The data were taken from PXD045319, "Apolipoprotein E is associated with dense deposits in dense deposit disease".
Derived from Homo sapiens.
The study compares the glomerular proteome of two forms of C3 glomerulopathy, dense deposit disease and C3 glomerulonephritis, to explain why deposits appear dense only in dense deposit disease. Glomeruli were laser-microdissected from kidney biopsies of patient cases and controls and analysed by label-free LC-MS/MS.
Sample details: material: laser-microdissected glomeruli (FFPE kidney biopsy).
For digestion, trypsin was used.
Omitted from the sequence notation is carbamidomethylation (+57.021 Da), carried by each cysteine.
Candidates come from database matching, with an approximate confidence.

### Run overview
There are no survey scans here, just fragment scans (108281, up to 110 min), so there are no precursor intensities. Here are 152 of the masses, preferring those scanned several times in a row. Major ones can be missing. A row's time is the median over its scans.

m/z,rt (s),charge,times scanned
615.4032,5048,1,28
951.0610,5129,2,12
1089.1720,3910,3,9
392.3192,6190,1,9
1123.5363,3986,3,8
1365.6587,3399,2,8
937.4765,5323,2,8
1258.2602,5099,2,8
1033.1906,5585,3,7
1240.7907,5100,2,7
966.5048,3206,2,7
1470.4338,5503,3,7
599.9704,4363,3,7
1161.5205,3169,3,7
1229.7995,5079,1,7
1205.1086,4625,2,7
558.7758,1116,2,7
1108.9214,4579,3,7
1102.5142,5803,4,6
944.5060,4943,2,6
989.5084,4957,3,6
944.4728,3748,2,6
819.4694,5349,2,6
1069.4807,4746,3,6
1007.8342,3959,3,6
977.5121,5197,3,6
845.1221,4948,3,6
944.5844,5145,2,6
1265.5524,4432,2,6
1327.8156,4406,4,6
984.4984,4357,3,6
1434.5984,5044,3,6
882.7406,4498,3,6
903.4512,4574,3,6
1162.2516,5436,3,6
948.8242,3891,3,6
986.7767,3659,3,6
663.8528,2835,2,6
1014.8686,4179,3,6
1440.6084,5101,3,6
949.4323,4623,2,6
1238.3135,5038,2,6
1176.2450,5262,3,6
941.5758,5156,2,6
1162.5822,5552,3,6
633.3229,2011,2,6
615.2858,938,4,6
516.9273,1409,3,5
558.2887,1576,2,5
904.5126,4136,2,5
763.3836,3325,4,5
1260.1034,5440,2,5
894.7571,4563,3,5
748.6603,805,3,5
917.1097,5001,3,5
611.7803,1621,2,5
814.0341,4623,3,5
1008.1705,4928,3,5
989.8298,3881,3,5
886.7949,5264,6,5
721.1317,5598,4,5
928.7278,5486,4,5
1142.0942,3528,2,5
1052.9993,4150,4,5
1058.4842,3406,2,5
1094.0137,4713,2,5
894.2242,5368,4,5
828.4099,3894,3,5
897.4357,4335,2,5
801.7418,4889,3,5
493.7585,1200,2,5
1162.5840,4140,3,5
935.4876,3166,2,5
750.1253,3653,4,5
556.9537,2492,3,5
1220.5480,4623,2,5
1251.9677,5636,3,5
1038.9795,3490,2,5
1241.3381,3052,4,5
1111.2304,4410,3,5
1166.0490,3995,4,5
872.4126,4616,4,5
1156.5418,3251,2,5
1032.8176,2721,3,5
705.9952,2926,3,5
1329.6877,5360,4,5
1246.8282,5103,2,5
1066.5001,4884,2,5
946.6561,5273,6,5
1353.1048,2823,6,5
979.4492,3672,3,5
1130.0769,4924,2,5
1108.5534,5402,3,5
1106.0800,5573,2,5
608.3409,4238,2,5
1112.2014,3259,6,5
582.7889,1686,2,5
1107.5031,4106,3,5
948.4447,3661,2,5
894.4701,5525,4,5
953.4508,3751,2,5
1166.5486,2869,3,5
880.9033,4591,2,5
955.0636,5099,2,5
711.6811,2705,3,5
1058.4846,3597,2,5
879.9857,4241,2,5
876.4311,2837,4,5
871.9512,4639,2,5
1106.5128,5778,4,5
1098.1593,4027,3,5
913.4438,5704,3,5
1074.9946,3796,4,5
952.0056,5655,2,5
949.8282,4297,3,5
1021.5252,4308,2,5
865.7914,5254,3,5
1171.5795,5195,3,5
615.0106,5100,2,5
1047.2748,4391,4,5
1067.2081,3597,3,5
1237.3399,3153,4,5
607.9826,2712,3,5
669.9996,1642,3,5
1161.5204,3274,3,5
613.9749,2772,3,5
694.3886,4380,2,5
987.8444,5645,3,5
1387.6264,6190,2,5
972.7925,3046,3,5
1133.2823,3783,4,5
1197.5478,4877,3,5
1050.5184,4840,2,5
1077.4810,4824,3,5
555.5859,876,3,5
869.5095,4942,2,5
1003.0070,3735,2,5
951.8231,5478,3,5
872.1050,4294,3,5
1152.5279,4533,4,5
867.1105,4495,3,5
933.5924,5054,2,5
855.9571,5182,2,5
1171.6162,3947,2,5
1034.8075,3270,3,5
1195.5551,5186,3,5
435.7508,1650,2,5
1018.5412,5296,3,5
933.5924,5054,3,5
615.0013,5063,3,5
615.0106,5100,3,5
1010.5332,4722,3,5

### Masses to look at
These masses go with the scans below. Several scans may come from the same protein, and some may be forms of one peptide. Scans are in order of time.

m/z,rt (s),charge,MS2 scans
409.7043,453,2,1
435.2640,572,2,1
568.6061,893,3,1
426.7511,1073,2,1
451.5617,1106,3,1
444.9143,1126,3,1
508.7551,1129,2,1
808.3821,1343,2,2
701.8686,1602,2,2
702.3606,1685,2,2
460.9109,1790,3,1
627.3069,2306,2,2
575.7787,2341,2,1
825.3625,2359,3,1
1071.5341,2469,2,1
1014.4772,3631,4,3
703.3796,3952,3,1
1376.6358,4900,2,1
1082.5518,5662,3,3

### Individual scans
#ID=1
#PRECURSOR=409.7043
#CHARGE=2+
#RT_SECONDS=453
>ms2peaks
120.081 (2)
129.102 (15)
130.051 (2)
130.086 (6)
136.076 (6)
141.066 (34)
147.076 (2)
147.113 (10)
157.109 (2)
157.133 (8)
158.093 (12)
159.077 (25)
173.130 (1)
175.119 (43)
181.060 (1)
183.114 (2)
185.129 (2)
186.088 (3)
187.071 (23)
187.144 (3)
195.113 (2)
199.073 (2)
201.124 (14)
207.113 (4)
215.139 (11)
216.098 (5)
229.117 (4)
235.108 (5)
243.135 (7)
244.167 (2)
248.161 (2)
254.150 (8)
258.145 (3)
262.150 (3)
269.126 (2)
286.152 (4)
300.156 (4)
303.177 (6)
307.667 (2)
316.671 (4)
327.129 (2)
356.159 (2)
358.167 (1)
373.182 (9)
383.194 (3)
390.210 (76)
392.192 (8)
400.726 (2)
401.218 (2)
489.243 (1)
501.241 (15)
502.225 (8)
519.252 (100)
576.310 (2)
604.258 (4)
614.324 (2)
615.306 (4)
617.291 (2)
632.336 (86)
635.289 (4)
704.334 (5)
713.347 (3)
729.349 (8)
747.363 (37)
Suggested sequence: ADLESQR (99%)
Explained peaks:
157.11  y1-H2O
158.09  y1-NH3
159.08  a2
175.12  y1
187.07  b2
201.12  int(DL-CO)
215.14  int(LE-CO)
216.10  int(SQ)
229.12  int(DL)
243.14  int(LE)
286.15  y2-NH3
300.16  b3
303.18  y2
307.67  y5-H2O^2
316.67  y5^2
373.18  y3-NH3
390.21  y3
501.24  y4-H2O
502.23  y4-NH3
519.25  y4
614.32  y5-H2O
615.31  y5-NH3
632.34  y5
729.35  y6-H2O
747.36  y6

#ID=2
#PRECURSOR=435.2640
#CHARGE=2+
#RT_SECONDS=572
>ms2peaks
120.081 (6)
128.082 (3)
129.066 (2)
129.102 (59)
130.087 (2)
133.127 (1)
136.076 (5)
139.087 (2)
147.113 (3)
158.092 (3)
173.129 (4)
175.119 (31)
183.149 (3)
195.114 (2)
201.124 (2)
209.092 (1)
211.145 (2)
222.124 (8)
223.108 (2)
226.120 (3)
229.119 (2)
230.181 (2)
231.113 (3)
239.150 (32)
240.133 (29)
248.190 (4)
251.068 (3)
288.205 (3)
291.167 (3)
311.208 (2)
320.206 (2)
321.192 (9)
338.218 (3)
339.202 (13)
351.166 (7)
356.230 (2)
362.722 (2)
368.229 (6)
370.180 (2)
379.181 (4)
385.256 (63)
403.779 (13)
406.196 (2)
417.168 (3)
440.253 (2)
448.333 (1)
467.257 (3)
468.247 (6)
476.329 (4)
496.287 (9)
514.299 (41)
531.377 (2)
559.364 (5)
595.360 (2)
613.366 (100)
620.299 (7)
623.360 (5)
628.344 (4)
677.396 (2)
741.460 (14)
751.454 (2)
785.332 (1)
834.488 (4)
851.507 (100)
Suggested sequence: QKVEPLR (99%)
Explained peaks:
158.09  y1-NH3
175.12  y1
183.15  int(PL-CO)
201.12  int(VE-CO)
211.15  int(PL)
229.12  int(VE)
239.15  b2-H2O
240.13  b2-NH3
288.21  y2
338.22  b3-H2O
339.20  b3-NH3
356.23  b3
362.72  y6-NH3^2
368.23  y3-NH3
385.26  y3
467.26  b4-H2O
468.25  b4-NH3
496.29  y4-H2O
514.30  y4
595.36  y5-H2O
613.37  y5
677.40  b6-H2O
741.46  y6

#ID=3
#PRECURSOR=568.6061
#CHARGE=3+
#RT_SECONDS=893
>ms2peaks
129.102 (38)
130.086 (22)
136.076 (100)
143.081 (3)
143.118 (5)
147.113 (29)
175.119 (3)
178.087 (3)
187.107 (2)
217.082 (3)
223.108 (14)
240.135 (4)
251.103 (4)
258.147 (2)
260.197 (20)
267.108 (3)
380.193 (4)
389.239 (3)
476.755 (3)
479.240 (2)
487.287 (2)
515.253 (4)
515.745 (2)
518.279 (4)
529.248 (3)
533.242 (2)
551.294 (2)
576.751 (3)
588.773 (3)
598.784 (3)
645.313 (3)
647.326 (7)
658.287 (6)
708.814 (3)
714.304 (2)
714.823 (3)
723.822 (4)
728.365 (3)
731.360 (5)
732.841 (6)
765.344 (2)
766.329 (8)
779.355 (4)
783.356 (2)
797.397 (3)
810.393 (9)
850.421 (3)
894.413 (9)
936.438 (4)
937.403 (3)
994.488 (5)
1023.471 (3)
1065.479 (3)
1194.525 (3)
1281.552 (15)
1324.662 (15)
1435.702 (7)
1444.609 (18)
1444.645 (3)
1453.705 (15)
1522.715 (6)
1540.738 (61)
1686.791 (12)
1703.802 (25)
Suggested sequence: YSEKEDK[+14.0157]YEEEIK (40%); or YSEKE[+14.0157]DKYEEEIK (20%); or YSEKED[+14.0157]KYEEEIK (15%); or YSEK[+14.0157]EDKYEEEIK (10%)
Explained peaks (first sequence):
129.10  y1-H2O
130.09  y1-NH3
136.08  imm Y
147.11  y1
217.08  int(SE)
223.11  a2
240.14  int(EK-H2O)
251.10  b2
258.15  int(EK)
260.20  y2
389.24  y3
476.76  y7^2
518.28  y4
529.25  b8^2
598.78  y9^2
647.33  y5
658.29  b10^2
714.30  b11-NH3^2
779.36  b12^2
810.39  y6
894.41  b7
1324.66  y10
1435.70  y11-H2O
1444.61  b11
1453.71  y11
1522.72  y12-H2O
1540.74  y12
1703.80  prec

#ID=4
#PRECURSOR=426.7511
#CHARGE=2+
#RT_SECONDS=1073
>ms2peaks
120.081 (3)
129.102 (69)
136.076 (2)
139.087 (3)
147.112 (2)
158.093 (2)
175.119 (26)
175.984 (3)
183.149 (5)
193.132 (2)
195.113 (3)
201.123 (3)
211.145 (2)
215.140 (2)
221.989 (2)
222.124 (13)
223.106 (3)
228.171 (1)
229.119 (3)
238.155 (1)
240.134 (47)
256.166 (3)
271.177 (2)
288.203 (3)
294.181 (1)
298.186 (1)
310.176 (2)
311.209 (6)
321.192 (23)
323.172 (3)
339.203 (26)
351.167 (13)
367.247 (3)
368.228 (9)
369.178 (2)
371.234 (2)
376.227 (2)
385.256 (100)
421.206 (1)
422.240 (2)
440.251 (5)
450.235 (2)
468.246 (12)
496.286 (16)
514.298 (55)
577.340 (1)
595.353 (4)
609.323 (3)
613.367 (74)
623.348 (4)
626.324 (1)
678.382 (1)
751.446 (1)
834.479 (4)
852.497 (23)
Compared with scan 2, this peptide measures about 17.03 Da lighter. Recurring here: scan 2's y1, y2, y3, y4 and y5. Shifted by that mass: that scan's b3 to 339.20.
Suggested sequence: [-17.0265]-QKVEPLR (99%)
Explained peaks:
158.09  y1-NH3
175.12  y1
183.15  int(PL-CO)
201.12  int(VE-CO)
211.15  int(PL)
222.12  b2-H2O
223.11  b2-NH3
228.17  int(KV)
229.12  int(VE)
240.13  b2
271.18  y2-NH3
288.20  y2
311.21  a3
321.19  b3-H2O
339.20  b3
367.25  y3-H2O
368.23  y3-NH3
371.23  y6^2
385.26  y3
440.25  a4
450.24  b4-H2O
468.25  b4
496.29  y4-H2O
514.30  y4
595.35  y5-H2O
613.37  y5
678.38  b6
852.50  prec

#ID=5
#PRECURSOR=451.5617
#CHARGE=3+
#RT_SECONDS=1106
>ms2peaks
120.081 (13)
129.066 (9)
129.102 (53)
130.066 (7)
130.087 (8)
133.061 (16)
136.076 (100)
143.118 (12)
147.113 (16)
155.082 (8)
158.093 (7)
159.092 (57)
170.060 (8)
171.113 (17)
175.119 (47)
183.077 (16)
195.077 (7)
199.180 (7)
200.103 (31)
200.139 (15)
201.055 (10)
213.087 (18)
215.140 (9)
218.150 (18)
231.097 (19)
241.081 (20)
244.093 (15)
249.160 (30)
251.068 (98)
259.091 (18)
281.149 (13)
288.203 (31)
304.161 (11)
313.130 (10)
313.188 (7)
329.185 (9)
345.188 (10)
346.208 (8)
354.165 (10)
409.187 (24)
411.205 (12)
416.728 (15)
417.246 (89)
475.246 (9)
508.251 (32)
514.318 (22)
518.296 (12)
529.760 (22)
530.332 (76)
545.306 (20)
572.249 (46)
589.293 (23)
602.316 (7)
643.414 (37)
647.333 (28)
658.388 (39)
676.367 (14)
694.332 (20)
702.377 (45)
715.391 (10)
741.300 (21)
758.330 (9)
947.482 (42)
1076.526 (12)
Suggested sequence: YLEN[+0.9840]GKETLQ[+0.9840]R (99%)
Explained peaks:
136.08  imm Y
158.09  y1-NH3
175.12  y1
249.16  a2
304.16  y2
409.19  b7-H2O^2
416.73  y7^2
417.25  y3
518.30  y4
529.76  y9-H2O^2
647.33  y5
947.48  y8
1076.53  y9

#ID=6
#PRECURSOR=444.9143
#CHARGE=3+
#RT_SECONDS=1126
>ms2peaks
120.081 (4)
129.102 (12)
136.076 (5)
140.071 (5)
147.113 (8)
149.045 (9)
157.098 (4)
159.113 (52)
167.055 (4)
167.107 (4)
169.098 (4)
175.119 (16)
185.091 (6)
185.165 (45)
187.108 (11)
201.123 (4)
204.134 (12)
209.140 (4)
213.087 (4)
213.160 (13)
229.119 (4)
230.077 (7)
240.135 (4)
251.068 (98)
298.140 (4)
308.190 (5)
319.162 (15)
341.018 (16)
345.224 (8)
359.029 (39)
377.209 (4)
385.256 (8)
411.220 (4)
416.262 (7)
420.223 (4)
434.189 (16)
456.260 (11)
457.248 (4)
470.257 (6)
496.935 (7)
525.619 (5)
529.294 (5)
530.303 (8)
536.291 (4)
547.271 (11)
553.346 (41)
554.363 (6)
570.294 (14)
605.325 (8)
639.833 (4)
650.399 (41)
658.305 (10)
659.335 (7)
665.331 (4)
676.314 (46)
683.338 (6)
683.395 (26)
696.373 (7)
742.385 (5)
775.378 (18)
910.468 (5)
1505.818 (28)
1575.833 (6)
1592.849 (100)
Suggested sequence: EKQPAEPPAPLR (90%)
Explained peaks:
175.12  y1
185.09  b3-NH3^2
240.14  b2-H2O
385.26  y3
529.29  y10-H2O^2
553.35  y5
650.40  y6
665.33  b6-H2O
683.34  b6
Probable co-eluting peptide: SVSPLRPETEARPPSR, charge 4, m/z 445.49; its peaks: b2 187.11, y4 456.26, y6 683.40, y13 1505.82, y14 1592.85

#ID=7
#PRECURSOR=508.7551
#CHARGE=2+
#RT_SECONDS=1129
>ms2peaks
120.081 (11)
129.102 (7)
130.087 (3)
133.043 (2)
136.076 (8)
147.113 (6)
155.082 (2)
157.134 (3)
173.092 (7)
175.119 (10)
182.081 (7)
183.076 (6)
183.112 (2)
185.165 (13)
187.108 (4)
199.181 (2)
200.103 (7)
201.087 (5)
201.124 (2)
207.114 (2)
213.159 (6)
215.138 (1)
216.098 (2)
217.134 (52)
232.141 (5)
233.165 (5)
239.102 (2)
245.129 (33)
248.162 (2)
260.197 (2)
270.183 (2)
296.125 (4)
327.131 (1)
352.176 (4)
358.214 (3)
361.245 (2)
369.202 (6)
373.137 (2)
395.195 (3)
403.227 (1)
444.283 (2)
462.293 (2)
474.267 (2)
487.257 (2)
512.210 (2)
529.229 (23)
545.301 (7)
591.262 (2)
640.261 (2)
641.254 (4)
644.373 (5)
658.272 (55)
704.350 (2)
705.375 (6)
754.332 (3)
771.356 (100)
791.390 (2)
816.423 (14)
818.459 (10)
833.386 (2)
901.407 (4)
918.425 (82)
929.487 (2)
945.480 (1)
Suggested sequence: AEGDVAALN[+0.9840]R (90%)
Explained peaks:
173.09  a2
175.12  y1
183.08  b2-H2O
201.09  b2
373.14  b4
403.23  y3
474.27  y4
545.30  y5
644.37  y6
816.42  y8

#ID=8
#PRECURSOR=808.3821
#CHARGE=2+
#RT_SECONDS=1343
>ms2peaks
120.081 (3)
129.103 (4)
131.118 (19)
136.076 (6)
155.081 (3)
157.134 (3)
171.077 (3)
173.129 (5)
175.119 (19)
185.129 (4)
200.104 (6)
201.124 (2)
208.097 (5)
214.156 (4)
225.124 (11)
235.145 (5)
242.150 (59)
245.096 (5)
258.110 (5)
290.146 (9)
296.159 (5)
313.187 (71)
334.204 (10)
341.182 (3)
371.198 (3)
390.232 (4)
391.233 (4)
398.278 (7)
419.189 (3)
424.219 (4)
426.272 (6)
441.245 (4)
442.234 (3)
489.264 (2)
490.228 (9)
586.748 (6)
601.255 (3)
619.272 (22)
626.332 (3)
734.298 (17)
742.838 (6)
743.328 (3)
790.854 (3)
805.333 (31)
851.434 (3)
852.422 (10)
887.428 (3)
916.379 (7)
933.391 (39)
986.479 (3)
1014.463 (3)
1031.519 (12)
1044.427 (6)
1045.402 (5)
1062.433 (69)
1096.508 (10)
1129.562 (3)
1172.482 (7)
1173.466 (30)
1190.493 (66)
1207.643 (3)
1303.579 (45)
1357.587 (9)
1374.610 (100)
Suggested sequence: IQALQQ[+0.9840]QADEAEDR (99%)
Explained peaks:
157.13  int(AL-CO)
175.12  y1
185.13  int(AL)
200.10  int(QA)
214.16  a2
225.12  b2-NH3
242.15  b2
258.11  int(QQ[+0.9840])
290.15  y2
296.16  b3-NH3
313.19  b3
398.28  a4
419.19  y3
426.27  b4
441.25  int(QALQ)
442.23  int(ALQQ[+0.9840])
490.23  y4
586.75  y10-H2O^2
601.26  y5-H2O
619.27  y5
734.30  y6
742.84  y13-H2O^2
743.33  y13-NH3^2
805.33  y7
933.39  y8
1044.43  y9-H2O
1045.40  y9-NH3
1062.43  y9
1172.48  y10-H2O
1173.47  y10-NH3
1190.49  y10
1303.58  y11
1357.59  y12-NH3
1374.61  y12

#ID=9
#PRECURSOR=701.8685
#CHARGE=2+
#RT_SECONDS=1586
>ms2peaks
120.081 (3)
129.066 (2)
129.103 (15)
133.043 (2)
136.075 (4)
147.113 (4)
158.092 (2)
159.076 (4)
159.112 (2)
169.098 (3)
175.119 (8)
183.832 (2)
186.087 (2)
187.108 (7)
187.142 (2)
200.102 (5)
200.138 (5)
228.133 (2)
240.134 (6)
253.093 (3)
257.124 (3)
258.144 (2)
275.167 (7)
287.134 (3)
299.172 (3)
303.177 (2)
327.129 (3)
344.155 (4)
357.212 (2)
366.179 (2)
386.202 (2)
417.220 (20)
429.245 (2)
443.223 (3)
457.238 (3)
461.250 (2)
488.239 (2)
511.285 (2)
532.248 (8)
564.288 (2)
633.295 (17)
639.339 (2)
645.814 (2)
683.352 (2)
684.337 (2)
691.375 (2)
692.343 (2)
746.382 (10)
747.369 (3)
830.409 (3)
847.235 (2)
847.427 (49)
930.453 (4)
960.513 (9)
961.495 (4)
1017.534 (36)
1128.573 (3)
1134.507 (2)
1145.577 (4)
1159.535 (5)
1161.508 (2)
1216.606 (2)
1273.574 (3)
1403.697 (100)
Suggested sequence: VSAQGITLTDNQR (99%)
Explained peaks:
158.09  y1-NH3
159.08  int(SA)
159.11  a2
169.10  b2-H2O
175.12  y1
186.09  int(QG)
187.11  b2
200.10  int(AQ)
240.13  b3-H2O
257.12  int(AQG)
258.14  b3
287.13  int(SAQ)
299.17  int(QGI)
303.18  y2
344.16  int(SAQG)
386.20  b4
417.22  y3
443.22  b5
532.25  y4
564.29  y10-H2O^2
633.30  y5
639.34  b7-H2O
746.38  y6
830.41  y7-NH3
847.43  y7
960.51  y8
1017.53  y9
1128.57  y10-NH3
1145.58  y10

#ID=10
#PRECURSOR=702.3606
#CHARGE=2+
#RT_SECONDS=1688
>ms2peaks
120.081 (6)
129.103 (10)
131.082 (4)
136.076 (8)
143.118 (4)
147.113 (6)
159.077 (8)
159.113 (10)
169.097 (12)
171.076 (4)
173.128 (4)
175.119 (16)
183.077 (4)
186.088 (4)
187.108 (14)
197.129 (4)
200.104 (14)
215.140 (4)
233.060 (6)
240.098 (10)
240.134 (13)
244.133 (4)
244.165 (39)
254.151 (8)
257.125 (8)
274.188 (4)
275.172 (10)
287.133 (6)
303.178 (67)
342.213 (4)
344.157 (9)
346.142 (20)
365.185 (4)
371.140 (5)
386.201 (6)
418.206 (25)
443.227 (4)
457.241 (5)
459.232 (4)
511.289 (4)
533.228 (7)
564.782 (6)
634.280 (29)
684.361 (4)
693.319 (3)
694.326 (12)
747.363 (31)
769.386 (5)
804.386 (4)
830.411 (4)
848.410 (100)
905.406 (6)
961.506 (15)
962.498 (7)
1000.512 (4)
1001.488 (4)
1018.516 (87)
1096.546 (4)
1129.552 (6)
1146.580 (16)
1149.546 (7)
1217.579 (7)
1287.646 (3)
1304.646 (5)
Against scan 9, this peptide measures about 0.98 Da heavier. Shared peaks include scan 9's b2, b4, b5, y1 and y2. Shifted by that mass: scan 9's y3 to 418.21, y4 to 533.23, y5 to 634.28, y6 to 747.36, y7 to 848.41.
Suggested sequence: VSAQGITLTDN[+0.9840]QR (90%); or VSAQGITLTDNQ[+0.9840]R (5%)
Explained peaks (first sequence):
131.08  int(SA-CO)
159.08  int(SA)
159.11  a2
169.10  b2-H2O
175.12  y1
186.09  int(QG)
187.11  b2
197.13  int(IT-H2O)
200.10  int(AQ)
215.14  int(IT)
240.13  b3-H2O
257.13  int(AQG)
287.13  int(SAQ)
303.18  y2
344.16  int(SAQG)
365.19  y6-H2O^2
386.20  b4
418.21  y3
443.23  b5
533.23  y4
564.78  y10-H2O^2
634.28  y5
747.36  y6
830.41  y7-H2O
848.41  y7
961.51  y8
1000.51  y9-H2O
1001.49  y9-NH3
1018.52  y9
1129.55  y10-NH3
1146.58  y10
1304.65  y12

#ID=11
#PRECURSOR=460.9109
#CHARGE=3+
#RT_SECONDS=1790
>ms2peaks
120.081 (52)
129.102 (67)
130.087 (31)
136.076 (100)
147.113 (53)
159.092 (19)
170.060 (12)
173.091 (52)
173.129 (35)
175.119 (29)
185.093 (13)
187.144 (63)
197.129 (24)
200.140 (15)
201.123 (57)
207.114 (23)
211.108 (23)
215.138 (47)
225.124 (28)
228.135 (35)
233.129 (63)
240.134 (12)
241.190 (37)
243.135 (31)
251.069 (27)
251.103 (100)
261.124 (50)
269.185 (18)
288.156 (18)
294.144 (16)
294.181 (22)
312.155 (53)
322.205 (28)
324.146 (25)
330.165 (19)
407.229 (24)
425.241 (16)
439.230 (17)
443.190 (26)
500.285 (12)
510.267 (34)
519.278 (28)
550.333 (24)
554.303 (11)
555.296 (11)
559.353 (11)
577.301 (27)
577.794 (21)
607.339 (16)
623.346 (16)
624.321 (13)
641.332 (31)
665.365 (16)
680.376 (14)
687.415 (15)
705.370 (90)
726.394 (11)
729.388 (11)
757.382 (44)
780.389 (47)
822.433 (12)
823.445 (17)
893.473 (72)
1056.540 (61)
Suggested sequence: VQPYLDDFQKK (99%)
Explained peaks:
120.08  imm F
129.10  y1-H2O
130.09  y1-NH3
136.08  imm Y
147.11  y1
200.14  a2
211.11  b2-NH3
228.14  b2
550.33  y4
577.30  y9^2
641.33  y10^2
665.37  y5
780.39  y6
893.47  y7
1056.54  y8

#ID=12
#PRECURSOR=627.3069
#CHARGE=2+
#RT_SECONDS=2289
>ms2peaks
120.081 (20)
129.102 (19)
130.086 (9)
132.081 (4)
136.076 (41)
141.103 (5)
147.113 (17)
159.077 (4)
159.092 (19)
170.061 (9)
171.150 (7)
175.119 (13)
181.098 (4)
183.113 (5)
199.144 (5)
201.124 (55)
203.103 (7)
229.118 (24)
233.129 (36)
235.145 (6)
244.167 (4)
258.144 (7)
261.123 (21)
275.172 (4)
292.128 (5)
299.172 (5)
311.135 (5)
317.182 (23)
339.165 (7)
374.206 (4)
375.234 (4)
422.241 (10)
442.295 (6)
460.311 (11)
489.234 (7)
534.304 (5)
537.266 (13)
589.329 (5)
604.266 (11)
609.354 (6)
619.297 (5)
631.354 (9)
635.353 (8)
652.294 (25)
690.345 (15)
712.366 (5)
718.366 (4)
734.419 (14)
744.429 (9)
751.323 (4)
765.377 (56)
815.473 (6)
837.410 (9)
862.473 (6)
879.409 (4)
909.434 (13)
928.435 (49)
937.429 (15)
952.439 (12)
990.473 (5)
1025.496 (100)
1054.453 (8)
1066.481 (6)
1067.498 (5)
Suggested sequence: VQ[+0.9840]PYLDDFQK (98%)
Explained peaks:
120.08  imm F
129.10  y1-H2O
130.09  y1-NH3
136.08  imm Y
147.11  y1
201.12  a2
229.12  b2
233.13  int(PY-CO)
258.14  y2-NH3
261.12  int(PY)
275.17  y2
374.21  int(PYL)
422.24  y3
489.23  b4
537.27  y4
604.27  int(PYLDD)
652.29  y5
765.38  y6
928.44  y7
1025.50  y8

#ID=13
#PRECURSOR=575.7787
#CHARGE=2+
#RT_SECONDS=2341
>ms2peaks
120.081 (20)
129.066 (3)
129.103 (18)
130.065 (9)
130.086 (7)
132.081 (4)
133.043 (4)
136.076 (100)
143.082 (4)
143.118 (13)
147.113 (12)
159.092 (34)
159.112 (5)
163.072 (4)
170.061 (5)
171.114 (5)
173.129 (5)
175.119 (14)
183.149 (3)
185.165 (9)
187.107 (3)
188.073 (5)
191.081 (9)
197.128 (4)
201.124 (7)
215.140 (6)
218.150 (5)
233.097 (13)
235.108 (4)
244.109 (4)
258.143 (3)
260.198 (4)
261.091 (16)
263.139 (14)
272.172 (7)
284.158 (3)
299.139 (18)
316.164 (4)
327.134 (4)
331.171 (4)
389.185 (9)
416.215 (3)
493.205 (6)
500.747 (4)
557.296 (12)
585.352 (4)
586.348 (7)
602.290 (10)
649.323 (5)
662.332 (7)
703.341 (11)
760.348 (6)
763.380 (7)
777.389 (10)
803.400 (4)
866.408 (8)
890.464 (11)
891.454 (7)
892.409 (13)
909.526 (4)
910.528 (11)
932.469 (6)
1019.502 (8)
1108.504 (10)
Suggested sequence: MEIQEMQ[+0.9840]LK (80%); or MELQEMQ[+0.9840]LK (20%)
Explained peaks (first sequence):
129.10  y1-H2O
130.09  y1-NH3
147.11  y1
233.10  a2
260.20  y2
261.09  b2
316.16  y5-H2O^2
649.32  y5
760.35  y6-NH3
777.39  y6
890.46  y7
1019.50  y8

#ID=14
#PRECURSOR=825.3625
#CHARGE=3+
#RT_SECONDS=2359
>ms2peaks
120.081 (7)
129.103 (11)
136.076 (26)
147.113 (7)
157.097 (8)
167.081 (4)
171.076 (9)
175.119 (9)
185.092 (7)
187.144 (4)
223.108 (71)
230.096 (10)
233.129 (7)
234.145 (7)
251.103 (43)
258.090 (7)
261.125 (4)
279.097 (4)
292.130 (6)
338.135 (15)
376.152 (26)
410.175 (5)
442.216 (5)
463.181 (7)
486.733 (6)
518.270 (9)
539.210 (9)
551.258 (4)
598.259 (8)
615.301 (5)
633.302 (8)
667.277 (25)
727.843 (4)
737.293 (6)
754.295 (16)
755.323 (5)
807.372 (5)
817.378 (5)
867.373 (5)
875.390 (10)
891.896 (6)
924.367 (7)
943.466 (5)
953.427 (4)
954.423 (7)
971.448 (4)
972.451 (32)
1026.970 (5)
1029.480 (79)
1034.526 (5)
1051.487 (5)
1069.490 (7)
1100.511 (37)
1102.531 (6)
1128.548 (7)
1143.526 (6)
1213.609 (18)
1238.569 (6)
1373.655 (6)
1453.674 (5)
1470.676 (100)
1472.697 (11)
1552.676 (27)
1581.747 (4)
Suggested sequence: SYSPYDYQPCLAGPNQDFHSK (99%)
Explained peaks:
120.08  imm F
129.10  y1-H2O
136.08  imm Y
147.11  y1
157.10  int(SP-CO)
167.08  int(SP-H2O)
185.09  int(SP)
223.11  a2
230.10  int(PC-CO)
233.13  int(PY-CO)
234.15  y2
251.10  b2
258.09  int(PC)
261.13  int(PY)
279.10  int(YD)
292.13  int(YQ)
338.14  b3
376.15  int(PYD)
463.18  int(SPYD)
486.73  y8^2
518.27  y4
539.21  int(PYDY)
598.26  b5
633.30  y5
667.28  int(PYDYQ)
875.39  y7
972.45  y8
1029.48  y9
1100.51  y10
1213.61  y11
1453.67  y13-NH3
1470.68  y13

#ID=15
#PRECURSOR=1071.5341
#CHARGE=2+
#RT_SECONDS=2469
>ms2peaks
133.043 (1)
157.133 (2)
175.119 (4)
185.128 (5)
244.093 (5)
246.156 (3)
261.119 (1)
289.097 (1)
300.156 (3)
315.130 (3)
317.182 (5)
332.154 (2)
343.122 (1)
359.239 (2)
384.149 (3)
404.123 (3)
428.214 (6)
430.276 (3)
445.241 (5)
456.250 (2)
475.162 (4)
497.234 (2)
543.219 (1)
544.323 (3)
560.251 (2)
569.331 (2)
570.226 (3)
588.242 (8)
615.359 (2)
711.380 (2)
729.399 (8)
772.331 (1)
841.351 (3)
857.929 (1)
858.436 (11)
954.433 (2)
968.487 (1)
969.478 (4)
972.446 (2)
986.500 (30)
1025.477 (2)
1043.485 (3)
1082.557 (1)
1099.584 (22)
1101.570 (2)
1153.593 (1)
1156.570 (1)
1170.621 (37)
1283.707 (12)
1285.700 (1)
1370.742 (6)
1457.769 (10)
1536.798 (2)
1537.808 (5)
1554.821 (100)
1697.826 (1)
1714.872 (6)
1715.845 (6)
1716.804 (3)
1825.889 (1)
Suggested sequence: IADQCPSSLAIQENANALAR (99%)
Explained peaks:
133.04  imm C(cam)
157.13  a2
175.12  y1
185.13  b2
244.09  int(DQ)
246.16  y2
289.10  int(QC)
300.16  b3
315.13  int(ADQ)
359.24  y3
404.12  int(DQC)
428.21  b4
430.28  y4
475.16  int(ADQC)
544.32  y5
560.25  a5
569.33  int(PSSLAI)
588.24  b5
615.36  y6
729.40  y7
772.33  b7
841.35  b8-H2O
857.93  y16^2
858.44  y8
954.43  b9-H2O
968.49  y9-H2O
969.48  y9-NH3
972.45  b9
986.50  y9
1025.48  b10-H2O
1043.49  b10
1082.56  y10-NH3
1099.58  y10
1153.59  y11-NH3
1156.57  b11
1170.62  y11
1283.71  y12
1370.74  y13
1457.77  y14
1537.81  y15-NH3
1554.82  y15
1697.83  y16-NH3
1825.89  y17-NH3

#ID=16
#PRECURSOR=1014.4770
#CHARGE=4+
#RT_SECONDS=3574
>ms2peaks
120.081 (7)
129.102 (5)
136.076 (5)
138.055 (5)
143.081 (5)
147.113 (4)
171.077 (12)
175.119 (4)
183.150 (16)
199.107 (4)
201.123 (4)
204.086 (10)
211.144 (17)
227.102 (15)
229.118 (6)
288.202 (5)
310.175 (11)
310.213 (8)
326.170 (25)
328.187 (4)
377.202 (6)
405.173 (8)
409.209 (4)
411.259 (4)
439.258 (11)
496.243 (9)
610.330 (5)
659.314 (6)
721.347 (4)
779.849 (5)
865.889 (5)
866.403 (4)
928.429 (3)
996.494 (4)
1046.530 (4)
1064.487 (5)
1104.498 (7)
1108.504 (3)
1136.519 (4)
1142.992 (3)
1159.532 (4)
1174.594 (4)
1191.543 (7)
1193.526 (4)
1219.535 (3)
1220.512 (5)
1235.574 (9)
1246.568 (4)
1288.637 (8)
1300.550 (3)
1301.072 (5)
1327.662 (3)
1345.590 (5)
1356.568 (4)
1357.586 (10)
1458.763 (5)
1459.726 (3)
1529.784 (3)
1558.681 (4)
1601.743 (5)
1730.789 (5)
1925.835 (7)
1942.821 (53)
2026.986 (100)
Suggested sequence: YASICQ[+0.9840]QNGLVPIVEPEVIPDGDHDLEHCQYVTEK with an M+1 precursor (45%); or YASICQQ[+0.9840]NGLVPIVEPEVIPDGDHDLEHCQYVTEK with an M+1 precursor (45%)
Explained peaks (first sequence):
129.10  y1-H2O
136.08  imm Y
147.11  y1
310.21  int(LVP)
326.17  int(VEP)
377.20  y3
439.26  int(PIVE)
779.85  y12^2
865.89  y14^2
1064.49  y8
1108.50  a10
1136.52  b10
1193.53  y9
1235.57  b11
1246.57  y21-H2O^2
1459.73  y25^2
1558.68  y12
1601.74  y28^2
1925.84  y16-NH3
1942.82  y16

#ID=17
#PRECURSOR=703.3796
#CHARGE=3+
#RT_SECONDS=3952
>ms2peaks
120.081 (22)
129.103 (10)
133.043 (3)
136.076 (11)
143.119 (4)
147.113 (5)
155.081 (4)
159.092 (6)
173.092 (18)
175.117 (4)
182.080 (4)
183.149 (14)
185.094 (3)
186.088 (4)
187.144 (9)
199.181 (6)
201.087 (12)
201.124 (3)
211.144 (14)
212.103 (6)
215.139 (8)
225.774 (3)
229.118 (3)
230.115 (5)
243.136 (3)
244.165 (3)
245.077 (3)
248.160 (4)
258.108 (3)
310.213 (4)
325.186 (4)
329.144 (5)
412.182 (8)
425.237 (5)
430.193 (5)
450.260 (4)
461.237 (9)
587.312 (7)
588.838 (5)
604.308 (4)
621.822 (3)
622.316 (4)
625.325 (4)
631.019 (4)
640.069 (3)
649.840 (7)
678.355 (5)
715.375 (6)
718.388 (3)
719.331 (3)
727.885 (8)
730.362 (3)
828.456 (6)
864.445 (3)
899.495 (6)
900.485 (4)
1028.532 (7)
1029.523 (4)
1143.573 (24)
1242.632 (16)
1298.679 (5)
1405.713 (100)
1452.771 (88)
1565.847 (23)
Suggested sequence: AEQTILPLVDEALQHTTTK (99%)
Explained peaks:
129.10  y1-H2O
147.11  y1
173.09  a2
183.15  int(LP-CO)
187.14  int(TI-CO)
201.09  b2
211.14  int(LP)
212.10  int(QT-H2O)
215.14  int(TI)
230.12  int(QT)
245.08  int(DE)
248.16  y2
258.11  int(EQ)
310.21  int(PLV)
329.14  b3
412.18  b4-H2O
425.24  int(PLVD)
430.19  b4
450.26  y4
587.31  y5
621.82  y11^2
678.36  y12^2
715.38  y6
718.39  y13-NH3^2
828.46  y7
899.50  y8
1028.53  y9
1143.57  y10
1242.63  y11
1452.77  y13
1565.85  y14

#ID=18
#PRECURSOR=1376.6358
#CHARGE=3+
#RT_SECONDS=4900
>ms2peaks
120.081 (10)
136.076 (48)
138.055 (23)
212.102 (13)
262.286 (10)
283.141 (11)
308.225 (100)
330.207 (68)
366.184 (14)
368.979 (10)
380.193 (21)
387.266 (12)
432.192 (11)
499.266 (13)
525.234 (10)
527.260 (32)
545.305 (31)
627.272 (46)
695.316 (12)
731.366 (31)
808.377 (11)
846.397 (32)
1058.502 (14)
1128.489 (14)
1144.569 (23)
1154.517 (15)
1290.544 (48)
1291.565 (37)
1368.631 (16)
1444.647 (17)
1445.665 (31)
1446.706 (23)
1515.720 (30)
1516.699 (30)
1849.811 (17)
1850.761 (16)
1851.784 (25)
Suggested sequence: QYGGAPGGPAFPGQTQ[+0.9840]DPLYGYFAAVAGQ[+0.9840]DGQIDADELQR (25%); or QYGGAPGGPAFPGQ[+0.9840]TQDPLYGYFAAVAGQ[+0.9840]DGQIDADELQR (15%); or Q[+0.9840]YGGAPGGPAFPGQTQDPLYGYFAAVAGQ[+0.9840]DGQIDADELQR (5%); or QYGGAPGGPAFPGQ[+0.9840]TQ[+0.9840]DPLYGYFAAVAGQDGQIDADELQR (5%); or anything else (50%)
Explained peaks (first sequence):
120.08  imm F
136.08  imm Y
212.10  int(PGG)
283.14  int(PGQ)
366.18  y6^2
380.19  int(PGGPA)
527.26  int(PGGPAF)
545.31  y4
731.37  y6
808.38  y15^2
846.40  y7
1144.57  y10
1368.63  b15-H2O
1445.67  y13
1516.70  y14

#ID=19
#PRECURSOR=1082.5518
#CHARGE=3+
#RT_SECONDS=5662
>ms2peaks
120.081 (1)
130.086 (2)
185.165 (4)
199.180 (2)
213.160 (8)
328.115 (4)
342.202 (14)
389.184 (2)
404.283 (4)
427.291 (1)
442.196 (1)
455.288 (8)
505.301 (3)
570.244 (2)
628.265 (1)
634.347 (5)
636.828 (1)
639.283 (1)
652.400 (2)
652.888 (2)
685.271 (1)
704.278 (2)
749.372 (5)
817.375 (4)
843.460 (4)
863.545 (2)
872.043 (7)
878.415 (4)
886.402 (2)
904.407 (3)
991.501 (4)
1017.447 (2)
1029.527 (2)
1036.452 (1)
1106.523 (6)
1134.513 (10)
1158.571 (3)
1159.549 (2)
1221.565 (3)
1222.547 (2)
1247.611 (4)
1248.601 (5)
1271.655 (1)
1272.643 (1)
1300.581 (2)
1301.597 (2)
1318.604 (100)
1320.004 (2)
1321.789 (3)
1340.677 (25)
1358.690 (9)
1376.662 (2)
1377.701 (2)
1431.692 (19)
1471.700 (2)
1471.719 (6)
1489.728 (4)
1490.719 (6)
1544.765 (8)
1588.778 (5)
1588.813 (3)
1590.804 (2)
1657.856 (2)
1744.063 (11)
Suggested sequence: VLELPYQGEELSMVILLPDDIEDESTGLK (99%)
Explained peaks:
130.09  y1-NH3
185.17  a2
213.16  b2
328.12  int(PDD)
342.20  b3
389.18  int(PYQ)
427.29  a4
455.29  b4
505.30  y5
570.24  int(PDDIE)
634.35  y6
685.27  int(PDDIED)
749.37  y7
843.46  b7
878.42  y8
991.50  y9
1029.53  b9
1106.52  y10
1158.57  b10
1221.57  y11
1271.66  b11
1300.58  y12-H2O
1301.60  y12-NH3
1318.60  y12
1340.68  b12-H2O
1358.69  b12
1431.69  y13
1471.72  b13-H2O
1489.73  b13
1490.72  b13 13C
1544.77  y14
1588.78  b14
1657.86  y15

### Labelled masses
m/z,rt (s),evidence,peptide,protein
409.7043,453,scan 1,ADLESQR,RRAS
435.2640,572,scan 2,QKVEPLR,APOA1
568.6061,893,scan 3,YSEKEDK[+14.0157]YEEEIK (site uncertain),TPM4
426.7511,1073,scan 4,[-17.0265]-QKVEPLR,APOA1
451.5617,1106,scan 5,YLEN[+0.9840]GKETLQ[+0.9840]R,HLA-A (or a close relative)
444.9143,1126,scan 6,EKQPAEPPAPLR,TNS1
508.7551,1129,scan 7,AEGDVAALN[+0.9840]R,TPM4
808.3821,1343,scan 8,IQALQQ[+0.9840]QADEAEDR,TPM4
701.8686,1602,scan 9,VSAQGITLTDNQR,TNS1 (or a close relative)
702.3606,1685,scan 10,VSAQGITLTDN[+0.9840]QR (site uncertain),TNS1 (or a close relative)
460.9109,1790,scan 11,VQPYLDDFQKK,APOA1
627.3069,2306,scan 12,VQ[+0.9840]PYLDDFQK,APOA1
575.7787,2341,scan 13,MEIQEMQ[+0.9840]LK (I or L uncertain),TPM4 (or a close relative)
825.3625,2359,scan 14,SYSPYDYQPCLAGPNQDFHSK,TNS1
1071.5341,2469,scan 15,IADQCPSSLAIQENANALAR,ALDOB
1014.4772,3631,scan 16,YASICQ[+0.9840]QNGLVPIVEPEVIPDGDHDLEHCQYVTEK with an M+1 precursor (uncertain),ALDOB
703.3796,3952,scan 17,AEQTILPLVDEALQHTTTK,LAMA2
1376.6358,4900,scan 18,QYGGAPGGPAFPGQTQ[+0.9840]DPLYGYFAAVAGQ[+0.9840]DGQIDADELQR (only a guess),"a variant or close relative of SRI, if the peptide is right"
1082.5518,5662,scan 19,VLELPYQGEELSMVILLPDDIEDESTGLK,SERPINB1

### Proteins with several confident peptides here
- Scans 2, 4, 11 and 12: 3 peptides of Apolipoprotein A-I (APOA1, P02647). These scans cover residues 121-131 and 141-147 of its 267 residues.
- Scans 3, 7, 8 and 13: 4 peptides of Tropomyosin alpha-4 chain (TPM4, P67936). These scans cover residues 14-27, 45-54, 105-113 and 178-190 of its 248 residues. 1 of the peptides could also come from a close relative.
- Scans 6, 9, 10 and 14: 3 peptides of Tensin-1 (TNS1, Q9HBL0). These scans cover residues 917-937, 1008-1019 and 1745-1757 of its 1839 residues. 1 of the peptides could also come from a close relative.
- Scans 15 and 16: 2 peptides of Fructose-bisphosphate aldolase B (ALDOB, P05062). These scans cover residues 154-208 of its 364 residues.